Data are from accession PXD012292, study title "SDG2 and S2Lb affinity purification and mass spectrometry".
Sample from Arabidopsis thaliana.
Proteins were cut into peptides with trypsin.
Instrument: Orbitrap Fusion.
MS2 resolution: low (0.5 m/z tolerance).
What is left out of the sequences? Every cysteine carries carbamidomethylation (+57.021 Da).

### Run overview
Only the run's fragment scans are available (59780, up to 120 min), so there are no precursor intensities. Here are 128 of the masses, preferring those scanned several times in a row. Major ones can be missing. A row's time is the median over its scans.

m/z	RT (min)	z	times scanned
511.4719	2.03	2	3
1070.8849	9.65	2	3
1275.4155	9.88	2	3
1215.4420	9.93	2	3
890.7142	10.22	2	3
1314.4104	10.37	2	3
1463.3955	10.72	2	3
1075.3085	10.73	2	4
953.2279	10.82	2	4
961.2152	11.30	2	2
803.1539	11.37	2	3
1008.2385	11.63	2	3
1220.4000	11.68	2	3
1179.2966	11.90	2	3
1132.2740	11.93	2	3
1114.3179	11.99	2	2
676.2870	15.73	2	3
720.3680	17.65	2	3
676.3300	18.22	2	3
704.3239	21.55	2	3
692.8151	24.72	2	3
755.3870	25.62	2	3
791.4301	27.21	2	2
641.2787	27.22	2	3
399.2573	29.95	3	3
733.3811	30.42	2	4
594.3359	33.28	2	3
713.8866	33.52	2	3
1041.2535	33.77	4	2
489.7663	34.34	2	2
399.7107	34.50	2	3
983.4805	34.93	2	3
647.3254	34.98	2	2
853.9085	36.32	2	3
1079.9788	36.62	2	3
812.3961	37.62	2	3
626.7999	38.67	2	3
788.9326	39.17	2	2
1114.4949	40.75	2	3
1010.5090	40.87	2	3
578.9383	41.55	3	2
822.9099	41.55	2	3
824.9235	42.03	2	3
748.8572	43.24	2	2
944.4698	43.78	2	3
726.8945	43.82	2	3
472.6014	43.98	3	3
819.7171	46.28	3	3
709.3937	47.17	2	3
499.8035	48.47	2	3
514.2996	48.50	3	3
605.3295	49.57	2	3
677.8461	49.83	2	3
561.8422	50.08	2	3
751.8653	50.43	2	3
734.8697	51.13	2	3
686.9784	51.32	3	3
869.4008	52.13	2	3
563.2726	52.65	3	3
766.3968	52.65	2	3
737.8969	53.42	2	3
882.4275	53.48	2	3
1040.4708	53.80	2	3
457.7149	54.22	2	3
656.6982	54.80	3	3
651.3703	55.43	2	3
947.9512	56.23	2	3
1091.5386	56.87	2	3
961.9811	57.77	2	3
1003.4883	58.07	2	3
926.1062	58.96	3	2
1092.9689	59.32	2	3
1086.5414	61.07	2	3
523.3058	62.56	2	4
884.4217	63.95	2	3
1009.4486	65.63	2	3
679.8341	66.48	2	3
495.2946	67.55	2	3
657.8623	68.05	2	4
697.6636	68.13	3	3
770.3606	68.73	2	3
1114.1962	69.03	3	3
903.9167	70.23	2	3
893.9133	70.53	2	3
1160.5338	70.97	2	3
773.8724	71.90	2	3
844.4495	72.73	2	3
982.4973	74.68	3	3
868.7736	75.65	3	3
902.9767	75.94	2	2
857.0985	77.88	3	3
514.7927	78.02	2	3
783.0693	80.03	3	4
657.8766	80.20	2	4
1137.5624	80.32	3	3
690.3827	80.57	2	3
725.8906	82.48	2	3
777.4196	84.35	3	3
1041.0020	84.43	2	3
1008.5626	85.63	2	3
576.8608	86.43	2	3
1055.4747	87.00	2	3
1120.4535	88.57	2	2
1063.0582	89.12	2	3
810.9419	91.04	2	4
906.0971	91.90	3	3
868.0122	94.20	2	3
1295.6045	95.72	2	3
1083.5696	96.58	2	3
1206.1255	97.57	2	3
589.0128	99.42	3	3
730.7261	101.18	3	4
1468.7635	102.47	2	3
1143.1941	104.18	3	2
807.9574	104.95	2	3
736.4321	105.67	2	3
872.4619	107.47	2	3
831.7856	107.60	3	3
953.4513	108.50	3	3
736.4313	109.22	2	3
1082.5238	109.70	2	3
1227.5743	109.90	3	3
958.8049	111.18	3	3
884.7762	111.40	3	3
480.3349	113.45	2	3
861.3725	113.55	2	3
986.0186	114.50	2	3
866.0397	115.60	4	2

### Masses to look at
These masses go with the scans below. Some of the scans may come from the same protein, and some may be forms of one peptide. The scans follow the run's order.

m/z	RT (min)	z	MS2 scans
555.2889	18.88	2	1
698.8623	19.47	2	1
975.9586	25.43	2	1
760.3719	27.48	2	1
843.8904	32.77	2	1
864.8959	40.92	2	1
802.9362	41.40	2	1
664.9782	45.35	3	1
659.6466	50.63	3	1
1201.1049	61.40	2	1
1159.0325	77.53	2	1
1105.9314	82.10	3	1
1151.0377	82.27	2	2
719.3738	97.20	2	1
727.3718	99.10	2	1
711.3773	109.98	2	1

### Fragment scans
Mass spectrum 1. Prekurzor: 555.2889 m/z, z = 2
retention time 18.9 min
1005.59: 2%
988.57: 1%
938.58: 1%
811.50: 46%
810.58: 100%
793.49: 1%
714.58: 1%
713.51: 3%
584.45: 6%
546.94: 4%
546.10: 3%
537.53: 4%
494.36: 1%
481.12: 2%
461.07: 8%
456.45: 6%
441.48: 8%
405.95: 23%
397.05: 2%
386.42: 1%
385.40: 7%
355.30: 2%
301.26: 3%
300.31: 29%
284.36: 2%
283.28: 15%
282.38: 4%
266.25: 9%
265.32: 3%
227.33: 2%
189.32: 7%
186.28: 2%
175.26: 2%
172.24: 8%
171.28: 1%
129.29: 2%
Explained peaks: 175.26 -> y1 | 385.40 -> y3 | 456.45 -> y4 | 584.45 -> y5 | 713.51 -> y6 | 810.58 -> y7 | 405.95 -> y7 2+ | 172.24 -> b2 | 300.31 -> b3 | 461.07 -> y8-H2O 2+ | 282.38 -> b3-H2O | 283.28 -> b3-NH3 | 386.42 -> y3 isotope | 714.58 -> y6 isotope | 811.50 -> y7 isotope
Peptide call: NGQPEQAPLR
Reliability: almost certain
Source protein: PYK10-binding protein 1 (PBP1, O04314)

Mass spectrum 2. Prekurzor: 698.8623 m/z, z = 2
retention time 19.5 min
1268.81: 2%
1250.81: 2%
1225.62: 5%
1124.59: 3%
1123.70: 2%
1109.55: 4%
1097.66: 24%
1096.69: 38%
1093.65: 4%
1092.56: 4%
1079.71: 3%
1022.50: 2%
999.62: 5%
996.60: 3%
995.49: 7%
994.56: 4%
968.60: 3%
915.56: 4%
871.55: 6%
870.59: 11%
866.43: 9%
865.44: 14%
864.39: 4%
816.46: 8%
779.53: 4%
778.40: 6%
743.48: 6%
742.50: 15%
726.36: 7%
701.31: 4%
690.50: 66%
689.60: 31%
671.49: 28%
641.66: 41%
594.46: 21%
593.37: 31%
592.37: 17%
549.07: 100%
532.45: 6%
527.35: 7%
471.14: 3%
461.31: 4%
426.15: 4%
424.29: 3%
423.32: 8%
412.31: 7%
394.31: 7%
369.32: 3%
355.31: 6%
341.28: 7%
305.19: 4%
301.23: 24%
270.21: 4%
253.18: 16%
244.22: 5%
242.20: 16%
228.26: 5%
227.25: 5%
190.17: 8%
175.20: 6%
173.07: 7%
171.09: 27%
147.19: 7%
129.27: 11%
Explained peaks: 147.19 -> y1 | 305.19 -> y3 | 461.31 -> y4 | 671.49 -> y6 | 742.50 -> y7 | 870.59 -> y8 | 999.62 -> y9 | 1096.69 -> y10 | 549.07 -> y10 2+ | 641.66 -> y12 2+ | 173.07 -> b2 | 301.23 -> b3 | 527.35 -> b5 | 726.36 -> b7 | 1092.56 -> b10 | 1250.81 -> b12 | 129.27 -> y1-H2O | 1079.71 -> y10-NH3 | 689.60 -> prec-H2O 2+ | 743.48 -> y7 isotope | 871.55 -> y8 isotope | 1093.65 -> b10 isotope | 1097.66 -> y10 isotope
Peptide call: N[Deamidated]GQPEQAPLRGTK
Reliability: almost certain
Source protein: PYK10-binding protein 1 (PBP1, O04314)

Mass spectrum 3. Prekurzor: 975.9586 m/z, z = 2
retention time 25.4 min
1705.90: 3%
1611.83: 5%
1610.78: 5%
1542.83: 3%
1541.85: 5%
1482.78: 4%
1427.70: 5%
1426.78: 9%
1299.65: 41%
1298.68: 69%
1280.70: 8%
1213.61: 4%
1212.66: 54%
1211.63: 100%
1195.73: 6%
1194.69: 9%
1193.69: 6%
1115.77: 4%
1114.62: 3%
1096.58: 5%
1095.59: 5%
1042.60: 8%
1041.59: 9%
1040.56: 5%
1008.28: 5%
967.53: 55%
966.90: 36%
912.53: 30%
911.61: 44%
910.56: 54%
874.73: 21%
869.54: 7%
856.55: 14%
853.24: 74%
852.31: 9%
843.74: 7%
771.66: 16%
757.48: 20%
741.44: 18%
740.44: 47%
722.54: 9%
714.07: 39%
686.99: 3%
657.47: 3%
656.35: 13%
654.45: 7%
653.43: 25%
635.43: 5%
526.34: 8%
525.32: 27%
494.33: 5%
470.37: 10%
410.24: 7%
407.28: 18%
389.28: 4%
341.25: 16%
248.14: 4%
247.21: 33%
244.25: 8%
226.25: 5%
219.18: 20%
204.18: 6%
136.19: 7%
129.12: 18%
Explained peaks: 204.18 -> y2 | 341.25 -> y3 | 470.37 -> y4 | 656.35 -> y6 | 757.48 -> y7 | 856.55 -> y8 | 1114.62 -> y10 | 1211.63 -> y11 | 1298.68 -> y12 | 1426.78 -> y13 | 714.07 -> y13 2+ | 1541.85 -> y14 | 771.66 -> y14 2+ | 853.24 -> y15 2+ | 247.21 -> b2 | 410.24 -> b3 | 525.32 -> b4 | 653.43 -> b5 | 740.44 -> b6 | 1095.59 -> b9 | 1194.69 -> b10 | 1610.78 -> b14 | 874.73 -> b15 2+ | 129.12 -> y1-H2O | 1193.69 -> y11-H2O | 1280.70 -> y12-H2O | 635.43 -> b5-H2O | 722.54 -> b6-H2O | 219.18 -> a2 | 966.90 -> prec-H2O 2+ | 136.19 -> immonium Y | 526.34 -> b4 isotope | 654.45 -> b5 isotope | 657.47 -> y6 isotope | 741.44 -> b6 isotope | 1195.73 -> b10 isotope | 1212.66 -> y11 isotope | 1299.65 -> y12 isotope | 1427.70 -> y13 isotope | 1542.83 -> y14 isotope | 1611.83 -> b14 isotope
Peptide call: FVYDKSPEEVTGEEHGK
Reliability: almost certain
Source protein: PYK10-binding protein 1 (PBP1, O04314) (or a close relative)

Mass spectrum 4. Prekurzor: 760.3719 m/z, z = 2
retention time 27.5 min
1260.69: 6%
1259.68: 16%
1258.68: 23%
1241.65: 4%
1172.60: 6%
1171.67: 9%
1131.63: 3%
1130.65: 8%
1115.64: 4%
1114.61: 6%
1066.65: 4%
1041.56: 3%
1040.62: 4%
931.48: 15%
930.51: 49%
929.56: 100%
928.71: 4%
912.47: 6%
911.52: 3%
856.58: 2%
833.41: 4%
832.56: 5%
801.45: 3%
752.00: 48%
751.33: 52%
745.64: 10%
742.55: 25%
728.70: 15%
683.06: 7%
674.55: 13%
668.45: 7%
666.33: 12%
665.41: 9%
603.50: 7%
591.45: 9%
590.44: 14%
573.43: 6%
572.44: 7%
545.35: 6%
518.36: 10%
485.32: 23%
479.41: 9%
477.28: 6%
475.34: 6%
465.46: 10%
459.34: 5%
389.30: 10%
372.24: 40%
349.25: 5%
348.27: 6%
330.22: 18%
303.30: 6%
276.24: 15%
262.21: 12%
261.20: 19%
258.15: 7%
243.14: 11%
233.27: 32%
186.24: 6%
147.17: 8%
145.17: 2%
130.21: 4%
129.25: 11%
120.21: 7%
Explained peaks: 147.17 -> y1 | 262.21 -> y2 | 475.34 -> y4 | 603.50 -> y5 | 674.55 -> y6 | 832.56 -> y8 | 929.56 -> y9 | 465.46 -> y9 2+ | 1259.68 -> y13 | 261.20 -> b2 | 348.27 -> b3 | 1258.68 -> b13 | 129.25 -> y1-H2O | 911.52 -> y9-H2O | 912.47 -> y9-NH3 | 1040.62 -> y10-H2O | 243.14 -> b2-H2O | 330.22 -> b3-H2O | 233.27 -> a2 | 751.33 -> prec-H2O 2+ | 930.51 -> y9 isotope | 1260.69 -> y13 isotope
Peptide call: FLSGGQ[Deamidated]PGTAQNVDK
Reliability: more likely than not
Source protein: Peroxisomal membrane protein 11D (PEX11D, O80845), if the peptide is right

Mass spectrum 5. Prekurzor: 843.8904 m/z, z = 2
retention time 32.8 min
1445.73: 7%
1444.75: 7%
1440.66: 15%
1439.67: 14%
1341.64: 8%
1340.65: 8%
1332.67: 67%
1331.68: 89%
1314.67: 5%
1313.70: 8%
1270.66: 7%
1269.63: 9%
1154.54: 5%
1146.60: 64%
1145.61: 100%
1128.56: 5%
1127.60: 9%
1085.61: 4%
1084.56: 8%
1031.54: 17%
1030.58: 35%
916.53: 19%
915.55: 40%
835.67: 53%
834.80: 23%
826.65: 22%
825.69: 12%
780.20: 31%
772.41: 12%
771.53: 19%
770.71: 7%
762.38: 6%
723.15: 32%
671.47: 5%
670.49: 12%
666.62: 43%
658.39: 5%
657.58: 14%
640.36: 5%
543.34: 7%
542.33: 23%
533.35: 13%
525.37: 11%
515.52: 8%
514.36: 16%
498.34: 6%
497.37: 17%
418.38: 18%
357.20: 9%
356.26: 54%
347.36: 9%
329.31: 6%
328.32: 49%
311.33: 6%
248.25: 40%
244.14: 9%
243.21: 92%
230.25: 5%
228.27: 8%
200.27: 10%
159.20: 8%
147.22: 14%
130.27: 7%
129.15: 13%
Explained peaks: 147.22 -> y1 | 248.25 -> y2 | 347.36 -> y3 | 418.38 -> y4 | 533.35 -> y5 | 670.49 -> y6 | 771.53 -> y7 | 915.55 -> y9 | 1030.58 -> y10 | 1145.61 -> y11 | 1331.68 -> y12 | 666.62 -> y12 2+ | 1444.75 -> y13 | 723.15 -> y13 2+ | 780.20 -> y14 2+ | 129.15 -> b2 | 243.21 -> b3 | 356.26 -> b4 | 542.33 -> b5 | 772.41 -> b7 | 1154.54 -> b11 | 1269.63 -> b12 | 1340.65 -> b13 | 1439.67 -> b14 | 230.25 -> y2-H2O | 1127.60 -> y11-H2O | 1313.70 -> y12-H2O | 525.37 -> b5-NH3 | 640.36 -> b6-NH3 | 328.32 -> a4 | 514.36 -> a5 | 657.58 -> y12-H2O 2+ or b6 | 834.80 -> prec-H2O 2+ | 159.20 -> immonium W | 357.20 -> b4 isotope | 543.34 -> b5 isotope | 671.47 -> y6 isotope | 1031.54 -> y10 isotope | 1146.60 -> y11 isotope | 1270.66 -> b12 isotope | 1332.67 -> y12 isotope | 1341.64 -> b13 isotope | 1440.66 -> b14 isotope | 1445.73 -> y13 isotope
Peptide call: GANLWDDGSTHDAVTK
Reliability: almost certain
Source protein: PYK10-binding protein 1 (PBP1, O04314)

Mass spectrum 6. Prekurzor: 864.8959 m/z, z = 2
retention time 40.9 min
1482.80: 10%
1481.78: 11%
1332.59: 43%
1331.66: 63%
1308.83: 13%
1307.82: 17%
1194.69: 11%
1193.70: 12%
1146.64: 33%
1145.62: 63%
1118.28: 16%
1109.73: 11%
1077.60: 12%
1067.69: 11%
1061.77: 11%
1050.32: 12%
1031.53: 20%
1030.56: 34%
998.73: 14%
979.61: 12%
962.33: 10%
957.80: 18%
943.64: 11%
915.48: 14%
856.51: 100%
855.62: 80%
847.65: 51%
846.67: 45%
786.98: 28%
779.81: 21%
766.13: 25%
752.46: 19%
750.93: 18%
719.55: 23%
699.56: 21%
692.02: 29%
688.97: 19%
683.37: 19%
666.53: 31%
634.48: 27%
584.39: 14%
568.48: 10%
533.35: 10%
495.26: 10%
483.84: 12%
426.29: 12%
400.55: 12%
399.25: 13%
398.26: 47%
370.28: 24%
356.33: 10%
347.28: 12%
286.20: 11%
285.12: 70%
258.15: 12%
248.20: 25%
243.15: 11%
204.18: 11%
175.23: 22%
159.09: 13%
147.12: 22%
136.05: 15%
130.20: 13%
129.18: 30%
Relative to scan 5, the neutral mass is about 42.01 Da heavier. Recurring here: scan 5's y2, y3, y5, y9, y10, y11, y12 and y12 2+. Moved by the same mass: scan 5's b3 to 285.12, b4 to 398.26, b5 to 584.39, b14 to 1481.78.
Explained peaks: 147.12 -> y1 | 248.20 -> y2 | 347.28 -> y3 | 533.35 -> y5 | 915.48 -> y9 | 1030.56 -> y10 | 1145.62 -> y11 | 1331.66 -> y12 | 666.53 -> y12 2+ | 285.12 -> b3 | 398.26 -> b4 | 584.39 -> b5 | 692.02 -> b13 2+ | 1481.78 -> b14 | 129.18 -> y1-H2O | 370.28 -> a4 | 855.62 -> prec-H2O 2+ | 159.09 -> immonium W | 399.25 -> b4 isotope | 1031.53 -> y10 isotope | 1146.64 -> y11 isotope | 1332.59 -> y12 isotope | 1482.80 -> b14 isotope
Peptide call: [Acetyl]-GANLWDDGSTHDAVTK
Reliability: highly likely
Source protein: PYK10-binding protein 1 (PBP1, O04314)

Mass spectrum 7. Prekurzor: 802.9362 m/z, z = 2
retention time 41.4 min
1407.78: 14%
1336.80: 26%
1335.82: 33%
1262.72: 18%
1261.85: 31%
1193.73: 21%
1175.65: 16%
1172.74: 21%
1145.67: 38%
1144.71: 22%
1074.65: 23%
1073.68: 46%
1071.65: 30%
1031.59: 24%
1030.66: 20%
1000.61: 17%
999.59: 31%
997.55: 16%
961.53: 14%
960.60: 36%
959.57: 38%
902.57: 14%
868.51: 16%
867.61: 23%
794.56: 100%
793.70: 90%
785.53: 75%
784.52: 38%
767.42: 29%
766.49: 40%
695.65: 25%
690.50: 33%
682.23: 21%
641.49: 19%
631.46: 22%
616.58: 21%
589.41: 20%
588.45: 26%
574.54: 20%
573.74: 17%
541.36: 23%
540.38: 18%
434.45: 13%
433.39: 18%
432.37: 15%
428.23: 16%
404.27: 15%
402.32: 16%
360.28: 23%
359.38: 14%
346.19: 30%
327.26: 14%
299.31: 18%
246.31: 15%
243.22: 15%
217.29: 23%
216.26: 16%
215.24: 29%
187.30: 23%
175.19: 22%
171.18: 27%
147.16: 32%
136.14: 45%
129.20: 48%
Explained peaks: 147.16 -> y1 | 246.31 -> y2 | 404.27 -> y4 | 574.54 -> y6 | 1073.68 -> y11 | 1172.74 -> y12 | 1335.82 -> y13 | 171.18 -> b1 | 433.39 -> b3 | 589.41 -> b5 | 1031.59 -> b9 | 129.20 -> y1-H2O | 299.31 -> y3-H2O | 999.59 -> y10-NH3 | 1071.65 -> b10-NH3 | 793.70 -> prec-H2O 2+ | 136.14 -> immonium Y | 1000.61 -> y10-NH3 isotope | 1074.65 -> y11 isotope | 1336.80 -> y13 isotope
Peptide call: [Acetyl]-KVYVGQAQDGISAVK
Reliability: about even
Source protein: PYK10-binding protein 1 (PBP1, O04314) (or a close relative), if the peptide is right

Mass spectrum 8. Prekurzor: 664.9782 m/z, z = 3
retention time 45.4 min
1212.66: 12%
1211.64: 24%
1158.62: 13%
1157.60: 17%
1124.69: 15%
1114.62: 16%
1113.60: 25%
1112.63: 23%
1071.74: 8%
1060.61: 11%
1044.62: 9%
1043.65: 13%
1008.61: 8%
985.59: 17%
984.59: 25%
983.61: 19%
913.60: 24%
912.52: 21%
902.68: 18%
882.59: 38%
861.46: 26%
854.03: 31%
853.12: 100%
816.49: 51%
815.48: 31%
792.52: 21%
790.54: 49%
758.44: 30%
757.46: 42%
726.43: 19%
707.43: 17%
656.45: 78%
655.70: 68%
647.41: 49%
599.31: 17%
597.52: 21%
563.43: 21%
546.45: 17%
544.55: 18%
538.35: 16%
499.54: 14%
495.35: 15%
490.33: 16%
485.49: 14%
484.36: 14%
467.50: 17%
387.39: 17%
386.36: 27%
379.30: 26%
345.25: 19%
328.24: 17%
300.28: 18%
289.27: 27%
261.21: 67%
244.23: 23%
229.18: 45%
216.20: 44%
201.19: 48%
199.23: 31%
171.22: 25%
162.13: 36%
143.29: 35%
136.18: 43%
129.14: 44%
Compared with scan 3, this peptide measures about 42.01 Da heavier. Shared peaks include scan 3's y6, y7, y11 and y15 2+. Shifted by that mass: that scan's b2 to 289.27.
Explained peaks: 171.22 -> y3 2+ | 599.31 -> y5 | 300.28 -> y5 2+ | 656.45 -> y6 | 757.46 -> y7 | 379.30 -> y7 2+ | 1211.64 -> y11 | 853.12 -> y15 2+ | 902.68 -> y16 2+ | 289.27 -> b2 | 1008.61 -> b8 | 129.14 -> y1-H2O | 861.46 -> b7-H2O | 162.13 -> a1 | 261.21 -> a2 | 597.52 -> b15 3+ or y11-H2O 2+ | 136.18 -> immonium Y | 1212.66 -> y11 isotope
Peptide call: [Acetyl]-FVYDKSPEEVTGEEHGK
Reliability: highly likely
Source protein: PYK10-binding protein 1 (PBP1, O04314) (or a close relative)

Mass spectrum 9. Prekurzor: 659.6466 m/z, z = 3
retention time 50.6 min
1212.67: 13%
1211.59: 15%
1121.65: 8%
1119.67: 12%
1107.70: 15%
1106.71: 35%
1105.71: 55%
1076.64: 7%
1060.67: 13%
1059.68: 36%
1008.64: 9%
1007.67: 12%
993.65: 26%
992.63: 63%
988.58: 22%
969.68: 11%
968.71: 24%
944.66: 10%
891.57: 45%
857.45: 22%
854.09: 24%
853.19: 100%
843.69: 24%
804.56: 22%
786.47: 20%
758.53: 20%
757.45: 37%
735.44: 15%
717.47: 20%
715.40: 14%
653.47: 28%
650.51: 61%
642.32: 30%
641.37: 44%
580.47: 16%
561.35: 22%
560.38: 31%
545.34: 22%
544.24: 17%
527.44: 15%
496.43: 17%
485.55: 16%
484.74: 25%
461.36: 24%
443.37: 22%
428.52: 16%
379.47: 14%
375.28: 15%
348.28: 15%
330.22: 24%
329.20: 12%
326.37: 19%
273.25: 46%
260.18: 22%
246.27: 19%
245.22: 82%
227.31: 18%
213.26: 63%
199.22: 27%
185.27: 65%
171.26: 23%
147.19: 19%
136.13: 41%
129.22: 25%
Explained peaks: 147.19 -> y1 | 171.26 -> y3 2+ | 757.45 -> y7 | 379.47 -> y7 2+ | 1211.59 -> y11 | 853.19 -> y15 2+ | 273.25 -> b2 | 992.63 -> b8 | 1121.65 -> b9 | 129.22 -> y1-H2O | 245.22 -> a2 | 136.13 -> immonium Y | 758.53 -> y7 isotope | 993.65 -> b8 isotope | 1212.67 -> y11 isotope
Peptide call: [Delta:H(2)C(2)]-FVYDKSPEEVTGEEHGK
Reliability: less likely
Source protein: PYK10-binding protein 1 (PBP1, O04314) (or a close relative), if the peptide is right

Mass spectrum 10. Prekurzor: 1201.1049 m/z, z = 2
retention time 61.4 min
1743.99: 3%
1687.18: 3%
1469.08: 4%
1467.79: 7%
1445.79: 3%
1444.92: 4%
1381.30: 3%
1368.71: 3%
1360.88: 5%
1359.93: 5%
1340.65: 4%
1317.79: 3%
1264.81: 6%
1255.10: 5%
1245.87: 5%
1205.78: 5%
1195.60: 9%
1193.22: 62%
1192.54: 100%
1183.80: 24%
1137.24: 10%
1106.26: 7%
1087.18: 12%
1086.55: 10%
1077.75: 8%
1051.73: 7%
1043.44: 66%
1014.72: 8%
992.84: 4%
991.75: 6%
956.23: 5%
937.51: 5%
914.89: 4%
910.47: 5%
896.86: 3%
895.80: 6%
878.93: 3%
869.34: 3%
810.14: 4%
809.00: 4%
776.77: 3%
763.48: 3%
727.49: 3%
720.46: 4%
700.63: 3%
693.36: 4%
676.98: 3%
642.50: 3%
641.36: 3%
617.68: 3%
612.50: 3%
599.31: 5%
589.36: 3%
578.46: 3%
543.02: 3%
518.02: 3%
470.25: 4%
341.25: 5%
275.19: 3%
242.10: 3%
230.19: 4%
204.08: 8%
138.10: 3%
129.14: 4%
Explained peaks: 341.25 -> y3 | 470.25 -> y4 | 599.31 -> y5 | 727.49 -> y6 | 1444.92 -> y13 | 1743.99 -> y16 | 1043.44 -> y19 2+ | 1086.55 -> y20 2+ | 1137.24 -> y21 2+ | 230.19 -> b2 | 129.14 -> y1-H2O | 1077.75 -> y20-H2O 2+ | 641.36 -> b6-NH3 | 1192.54 -> prec-H2O 2+ | 1445.79 -> y13 isotope
Peptide call: QTSPPFGLEAGTVFELKEEGHK
Reliability: highly likely
Source protein: PYK10-binding protein 1 (PBP1, O04314)

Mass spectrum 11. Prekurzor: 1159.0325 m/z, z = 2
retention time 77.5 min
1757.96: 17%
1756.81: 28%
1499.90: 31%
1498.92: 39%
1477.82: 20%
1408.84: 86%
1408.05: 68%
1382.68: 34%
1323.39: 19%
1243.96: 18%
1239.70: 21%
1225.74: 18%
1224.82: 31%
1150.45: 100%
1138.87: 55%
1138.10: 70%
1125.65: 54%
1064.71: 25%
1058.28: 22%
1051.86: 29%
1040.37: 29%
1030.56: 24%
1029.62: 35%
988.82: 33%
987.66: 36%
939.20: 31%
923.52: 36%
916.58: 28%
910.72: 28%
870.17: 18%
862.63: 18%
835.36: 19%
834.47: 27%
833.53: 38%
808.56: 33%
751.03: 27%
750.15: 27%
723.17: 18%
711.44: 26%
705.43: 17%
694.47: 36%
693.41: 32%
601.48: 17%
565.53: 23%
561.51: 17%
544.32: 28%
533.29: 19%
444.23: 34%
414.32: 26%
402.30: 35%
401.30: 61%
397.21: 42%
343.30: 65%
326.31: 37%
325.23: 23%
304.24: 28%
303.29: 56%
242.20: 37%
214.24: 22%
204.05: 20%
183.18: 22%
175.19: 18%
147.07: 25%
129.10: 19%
Explained peaks: 147.07 -> y1 | 303.29 -> y3 | 565.53 -> y5 | 693.41 -> y7 | 808.56 -> y8 | 923.52 -> y9 | 1125.65 -> y10 | 1224.82 -> y11 | 1382.68 -> y13 | 1756.81 -> y17 | 242.20 -> b2 | 343.30 -> b3 | 414.32 -> b4 | 561.51 -> b5 | 705.43 -> b7 | 129.10 -> y1-H2O | 870.17 -> y17-H2O 2+ | 325.23 -> b3-H2O | 326.31 -> b3-NH3 | 397.21 -> b4-NH3 | 544.32 -> b5-NH3 | 601.48 -> b6-NH3 | 214.24 -> a2 | 533.29 -> a5 | 1150.45 -> prec-H2O 2+ | 1225.74 -> y11 isotope | 1757.96 -> y17 isotope
Peptide call: QLTAFGSDDGTVW[Oxidation]DDGAYVGVK
Reliability: more likely than not
Source protein: PYK10-binding protein 1 (PBP1, O04314), if the peptide is right

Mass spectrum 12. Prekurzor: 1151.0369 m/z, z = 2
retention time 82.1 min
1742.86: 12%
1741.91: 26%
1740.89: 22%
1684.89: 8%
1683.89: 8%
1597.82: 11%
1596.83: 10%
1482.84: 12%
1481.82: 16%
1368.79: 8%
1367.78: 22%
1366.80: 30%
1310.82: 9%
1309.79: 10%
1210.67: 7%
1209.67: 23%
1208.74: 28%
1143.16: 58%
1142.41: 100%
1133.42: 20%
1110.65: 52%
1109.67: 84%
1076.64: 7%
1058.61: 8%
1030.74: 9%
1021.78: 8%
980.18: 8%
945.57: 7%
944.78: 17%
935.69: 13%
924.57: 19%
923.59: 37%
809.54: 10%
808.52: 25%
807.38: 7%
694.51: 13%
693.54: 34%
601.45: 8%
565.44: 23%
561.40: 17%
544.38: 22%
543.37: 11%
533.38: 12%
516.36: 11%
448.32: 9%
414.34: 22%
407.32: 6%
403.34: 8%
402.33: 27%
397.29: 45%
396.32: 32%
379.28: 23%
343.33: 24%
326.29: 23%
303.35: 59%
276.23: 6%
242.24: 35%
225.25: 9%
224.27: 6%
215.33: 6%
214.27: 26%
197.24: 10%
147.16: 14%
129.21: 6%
Explained peaks: 147.16 -> y1 | 303.35 -> y3 | 402.33 -> y4 | 565.44 -> y5 | 693.54 -> y7 | 808.52 -> y8 | 923.59 -> y9 | 1109.67 -> y10 | 1208.74 -> y11 | 1309.79 -> y12 | 1366.80 -> y13 | 1481.82 -> y14 | 1596.83 -> y15 | 1683.89 -> y16 | 1740.89 -> y17 | 944.78 -> y18 2+ | 980.18 -> y19 2+ | 1030.74 -> y20 2+ | 242.24 -> b2 | 343.33 -> b3 | 414.34 -> b4 | 561.40 -> b5 | 129.21 -> y1-H2O | 1021.78 -> y20-H2O 2+ | 224.27 -> b2-H2O | 225.25 -> b2-NH3 | 326.29 -> b3-NH3 | 396.32 -> b4-H2O | 397.29 -> b4-NH3 | 543.37 -> b5-H2O | 544.38 -> b5-NH3 | 601.45 -> b6-NH3 | 1076.64 -> b11-NH3 | 214.27 -> a2 | 533.38 -> a5 | 935.69 -> y18-H2O 2+ or b9 | 1142.41 -> prec-H2O 2+ | 403.34 -> y4 isotope | 694.51 -> y7 isotope | 809.54 -> y8 isotope | 924.57 -> y9 isotope | 1110.65 -> y10 isotope | 1209.67 -> y11 isotope | 1310.82 -> y12 isotope | 1367.78 -> y13 isotope | 1482.84 -> y14 isotope | 1597.82 -> y15 isotope | 1684.89 -> y16 isotope | 1741.91 -> y17 isotope
Peptide call: QLTAFGSDDGTVWDDGAYVGVK
Reliability: almost certain
Source protein: PYK10-binding protein 1 (PBP1, O04314)

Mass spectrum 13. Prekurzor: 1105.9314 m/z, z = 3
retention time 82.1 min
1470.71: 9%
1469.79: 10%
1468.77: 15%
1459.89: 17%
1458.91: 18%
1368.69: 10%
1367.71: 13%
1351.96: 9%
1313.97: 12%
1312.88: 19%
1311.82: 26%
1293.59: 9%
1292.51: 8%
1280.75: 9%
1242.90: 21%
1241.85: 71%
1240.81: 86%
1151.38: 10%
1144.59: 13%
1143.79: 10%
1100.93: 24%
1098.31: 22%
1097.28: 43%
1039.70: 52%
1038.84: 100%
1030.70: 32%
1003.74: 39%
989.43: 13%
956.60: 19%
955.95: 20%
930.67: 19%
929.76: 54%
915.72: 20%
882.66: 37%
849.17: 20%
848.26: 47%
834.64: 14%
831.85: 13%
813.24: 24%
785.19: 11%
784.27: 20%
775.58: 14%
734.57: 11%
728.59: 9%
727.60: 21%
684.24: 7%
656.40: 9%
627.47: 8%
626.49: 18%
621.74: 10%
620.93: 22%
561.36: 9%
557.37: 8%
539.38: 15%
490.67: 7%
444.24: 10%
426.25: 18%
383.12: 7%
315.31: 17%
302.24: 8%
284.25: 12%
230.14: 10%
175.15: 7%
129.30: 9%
Explained peaks: 315.31 -> y3 | 626.49 -> y6 | 1030.70 -> y10 | 1143.79 -> y11 | 1240.81 -> y12 | 620.93 -> y12 2+ | 1311.82 -> y13 | 656.40 -> y13 2+ | 1458.91 -> y14 | 684.24 -> b14 2+ | 784.27 -> b16 2+ | 848.26 -> b18 2+ | 1038.84 -> b21 2+ | 727.60 -> y7 or b15 2+ | 929.76 -> b19 2+ or y9 | 627.47 -> y6 isotope | 1241.85 -> y12 isotope | 1312.88 -> y13 isotope | 1459.89 -> y14 isotope
Peptide call: KIIGFHGSAGGNLNSLGAYFAPLTTTTPLTPAK
Reliability: highly likely
Source protein: PYK10-binding protein 1 (PBP1, O04314)

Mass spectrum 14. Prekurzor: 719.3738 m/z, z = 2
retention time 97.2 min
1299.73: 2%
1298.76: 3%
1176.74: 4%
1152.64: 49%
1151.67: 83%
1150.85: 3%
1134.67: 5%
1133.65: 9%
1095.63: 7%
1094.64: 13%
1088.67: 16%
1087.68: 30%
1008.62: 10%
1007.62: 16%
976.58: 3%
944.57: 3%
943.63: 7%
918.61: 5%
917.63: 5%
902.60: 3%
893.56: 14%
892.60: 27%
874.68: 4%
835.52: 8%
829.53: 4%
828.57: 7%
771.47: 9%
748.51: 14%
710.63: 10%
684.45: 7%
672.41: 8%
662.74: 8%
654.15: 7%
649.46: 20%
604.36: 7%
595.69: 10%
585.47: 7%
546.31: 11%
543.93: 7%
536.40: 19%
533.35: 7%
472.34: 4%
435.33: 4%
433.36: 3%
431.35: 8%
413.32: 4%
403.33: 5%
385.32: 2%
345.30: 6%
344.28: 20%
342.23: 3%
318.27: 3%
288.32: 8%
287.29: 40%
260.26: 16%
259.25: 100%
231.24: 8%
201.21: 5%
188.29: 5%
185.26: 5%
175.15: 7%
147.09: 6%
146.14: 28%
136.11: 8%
Explained peaks: 175.15 -> y1 | 288.32 -> y2 | 435.33 -> y3 | 536.40 -> y4 | 649.46 -> y5 | 748.51 -> y6 | 835.52 -> y7 | 892.60 -> y8 | 1007.62 -> y9 | 1094.64 -> y10 | 1151.67 -> y11 | 1298.76 -> y12 | 287.29 -> b2 | 344.28 -> b3 | 431.35 -> b4 | 546.31 -> b5 | 902.60 -> b9 | 1133.65 -> y11-H2O | 413.32 -> b4-H2O | 585.47 -> b6-H2O | 672.41 -> b7-H2O | 771.47 -> b8-H2O | 259.25 -> a2 | 403.33 -> a4 | 710.63 -> prec-H2O 2+ | 893.56 -> y8 isotope | 1008.62 -> y9 isotope | 1095.63 -> y10 isotope | 1152.64 -> y11 isotope | 1299.73 -> y12 isotope
Peptide call: [Delta:H(2)C(2)]-IFGSDGSVITM[Oxidation]LR
Reliability: about even
Source protein: PYK10-binding protein 1 (PBP1, O04314) (or a close relative), if the peptide is right

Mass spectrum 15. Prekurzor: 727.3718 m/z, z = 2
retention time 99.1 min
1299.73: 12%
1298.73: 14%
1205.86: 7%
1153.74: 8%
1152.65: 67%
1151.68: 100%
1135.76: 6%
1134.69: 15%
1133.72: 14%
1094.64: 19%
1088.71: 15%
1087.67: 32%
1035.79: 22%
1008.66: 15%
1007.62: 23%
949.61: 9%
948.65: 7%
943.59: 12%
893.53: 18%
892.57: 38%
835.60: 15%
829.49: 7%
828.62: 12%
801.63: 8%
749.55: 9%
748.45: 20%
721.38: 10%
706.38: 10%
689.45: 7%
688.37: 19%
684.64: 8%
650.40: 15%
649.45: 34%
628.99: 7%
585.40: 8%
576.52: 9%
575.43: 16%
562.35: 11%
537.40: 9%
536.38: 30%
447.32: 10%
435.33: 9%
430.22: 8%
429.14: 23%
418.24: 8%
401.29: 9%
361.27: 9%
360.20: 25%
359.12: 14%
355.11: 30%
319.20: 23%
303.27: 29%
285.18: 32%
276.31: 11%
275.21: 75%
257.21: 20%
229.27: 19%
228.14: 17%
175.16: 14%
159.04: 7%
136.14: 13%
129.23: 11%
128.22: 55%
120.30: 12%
Explained peaks: 175.16 -> y1 | 435.33 -> y3 | 536.38 -> y4 | 649.45 -> y5 | 748.45 -> y6 | 835.60 -> y7 | 892.57 -> y8 | 1007.62 -> y9 | 1094.64 -> y10 | 1151.68 -> y11 | 1298.73 -> y12 | 303.27 -> b2 | 360.20 -> b3 | 447.32 -> b4 | 562.35 -> b5 | 706.38 -> b7 | 285.18 -> b2-H2O | 688.37 -> b7-H2O | 128.22 -> a1 | 275.21 -> a2 | 120.30 -> immonium F | 537.40 -> y4 isotope | 650.40 -> y5 isotope | 689.45 -> b7-H2O isotope | 749.55 -> y6 isotope | 893.53 -> y8 isotope | 1008.66 -> y9 isotope | 1152.65 -> y11 isotope | 1299.73 -> y12 isotope
Peptide call: [Acetyl]-IFGSDGSVITM[Oxidation]LR
Reliability: more likely than not
Source protein: PYK10-binding protein 1 (PBP1, O04314) (or a close relative), if the peptide is right

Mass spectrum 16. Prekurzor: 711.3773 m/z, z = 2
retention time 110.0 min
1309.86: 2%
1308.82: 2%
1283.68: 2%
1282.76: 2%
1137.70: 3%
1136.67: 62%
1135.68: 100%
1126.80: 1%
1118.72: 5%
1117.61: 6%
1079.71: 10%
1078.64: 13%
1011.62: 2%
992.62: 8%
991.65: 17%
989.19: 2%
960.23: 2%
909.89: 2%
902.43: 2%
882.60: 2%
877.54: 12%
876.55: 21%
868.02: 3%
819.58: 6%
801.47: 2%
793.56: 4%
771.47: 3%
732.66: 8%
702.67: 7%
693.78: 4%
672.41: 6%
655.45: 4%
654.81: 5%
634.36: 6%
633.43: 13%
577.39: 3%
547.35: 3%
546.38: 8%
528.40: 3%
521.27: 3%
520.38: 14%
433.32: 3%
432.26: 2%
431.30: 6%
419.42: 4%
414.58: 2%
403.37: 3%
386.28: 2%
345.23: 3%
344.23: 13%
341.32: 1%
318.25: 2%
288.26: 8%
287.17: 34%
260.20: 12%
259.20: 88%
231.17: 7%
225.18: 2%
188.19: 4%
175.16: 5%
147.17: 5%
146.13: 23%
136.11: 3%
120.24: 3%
Explained peaks: 175.16 -> y1 | 288.26 -> y2 | 419.42 -> y3 | 520.38 -> y4 | 633.43 -> y5 | 732.66 -> y6 | 819.58 -> y7 | 876.55 -> y8 | 991.65 -> y9 | 1078.64 -> y10 | 1135.68 -> y11 | 1282.76 -> y12 | 287.17 -> b2 | 344.23 -> b3 | 431.30 -> b4 | 546.38 -> b5 | 801.47 -> y7-H2O | 528.40 -> b5-H2O | 672.41 -> b7-H2O | 771.47 -> b8-H2O | 259.20 -> a2 | 403.37 -> a4 | 120.24 -> immonium F | 432.26 -> b4 isotope | 521.27 -> y4 isotope | 547.35 -> b5 isotope | 634.36 -> y5 isotope | 877.54 -> y8 isotope | 992.62 -> y9 isotope | 1079.71 -> y10 isotope | 1136.67 -> y11 isotope | 1283.68 -> y12 isotope
Peptide call: [Delta:H(2)C(2)]-IFGSDGSVITMLR
Reliability: about even
Source protein: PYK10-binding protein 1 (PBP1, O04314) (or a close relative), if the peptide is right

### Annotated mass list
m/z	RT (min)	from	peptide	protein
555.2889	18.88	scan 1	NGQPEQAPLR	PBP1
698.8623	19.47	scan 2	N[Deamidated]GQPEQAPLRGTK	PBP1
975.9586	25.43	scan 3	FVYDKSPEEVTGEEHGK	PBP1 (or a close relative)
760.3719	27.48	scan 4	FLSGGQ[Deamidated]PGTAQNVDK (uncertain)	PEX11D, if the peptide is right
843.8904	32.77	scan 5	GANLWDDGSTHDAVTK	PBP1
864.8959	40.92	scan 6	[Acetyl]-GANLWDDGSTHDAVTK	PBP1
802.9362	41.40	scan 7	[Acetyl]-KVYVGQAQDGISAVK (uncertain)	PBP1 (or a close relative), if the peptide is right
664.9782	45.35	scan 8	[Acetyl]-FVYDKSPEEVTGEEHGK	PBP1 (or a close relative)
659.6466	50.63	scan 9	[Delta:H(2)C(2)]-FVYDKSPEEVTGEEHGK (only a guess)	PBP1 (or a close relative), if the peptide is right
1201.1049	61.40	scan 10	QTSPPFGLEAGTVFELKEEGHK	PBP1
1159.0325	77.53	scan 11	QLTAFGSDDGTVW[Oxidation]DDGAYVGVK (uncertain)	PBP1, if the peptide is right
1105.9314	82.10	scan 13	KIIGFHGSAGGNLNSLGAYFAPLTTTTPLTPAK	PBP1
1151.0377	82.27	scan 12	QLTAFGSDDGTVWDDGAYVGVK	PBP1
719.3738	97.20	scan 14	[Delta:H(2)C(2)]-IFGSDGSVITM[Oxidation]LR (uncertain)	PBP1 (or a close relative), if the peptide is right
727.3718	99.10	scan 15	[Acetyl]-IFGSDGSVITM[Oxidation]LR (uncertain)	PBP1 (or a close relative), if the peptide is right
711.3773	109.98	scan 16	[Delta:H(2)C(2)]-IFGSDGSVITMLR (uncertain)	PBP1 (or a close relative), if the peptide is right

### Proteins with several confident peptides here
- Scans 1, 2, 3, 5, 6, 8, 10, 12 and 13: 7 peptides of PYK10-binding protein 1 (PBP1, O04314). These scans cover residues 12-27, 47-59, 121-175, 191-207 and 253-274 of its 298 residues. 1 of the peptides could also come from a close relative. Scans 7, 9, 11, 14, 15 and 16 may belong here too.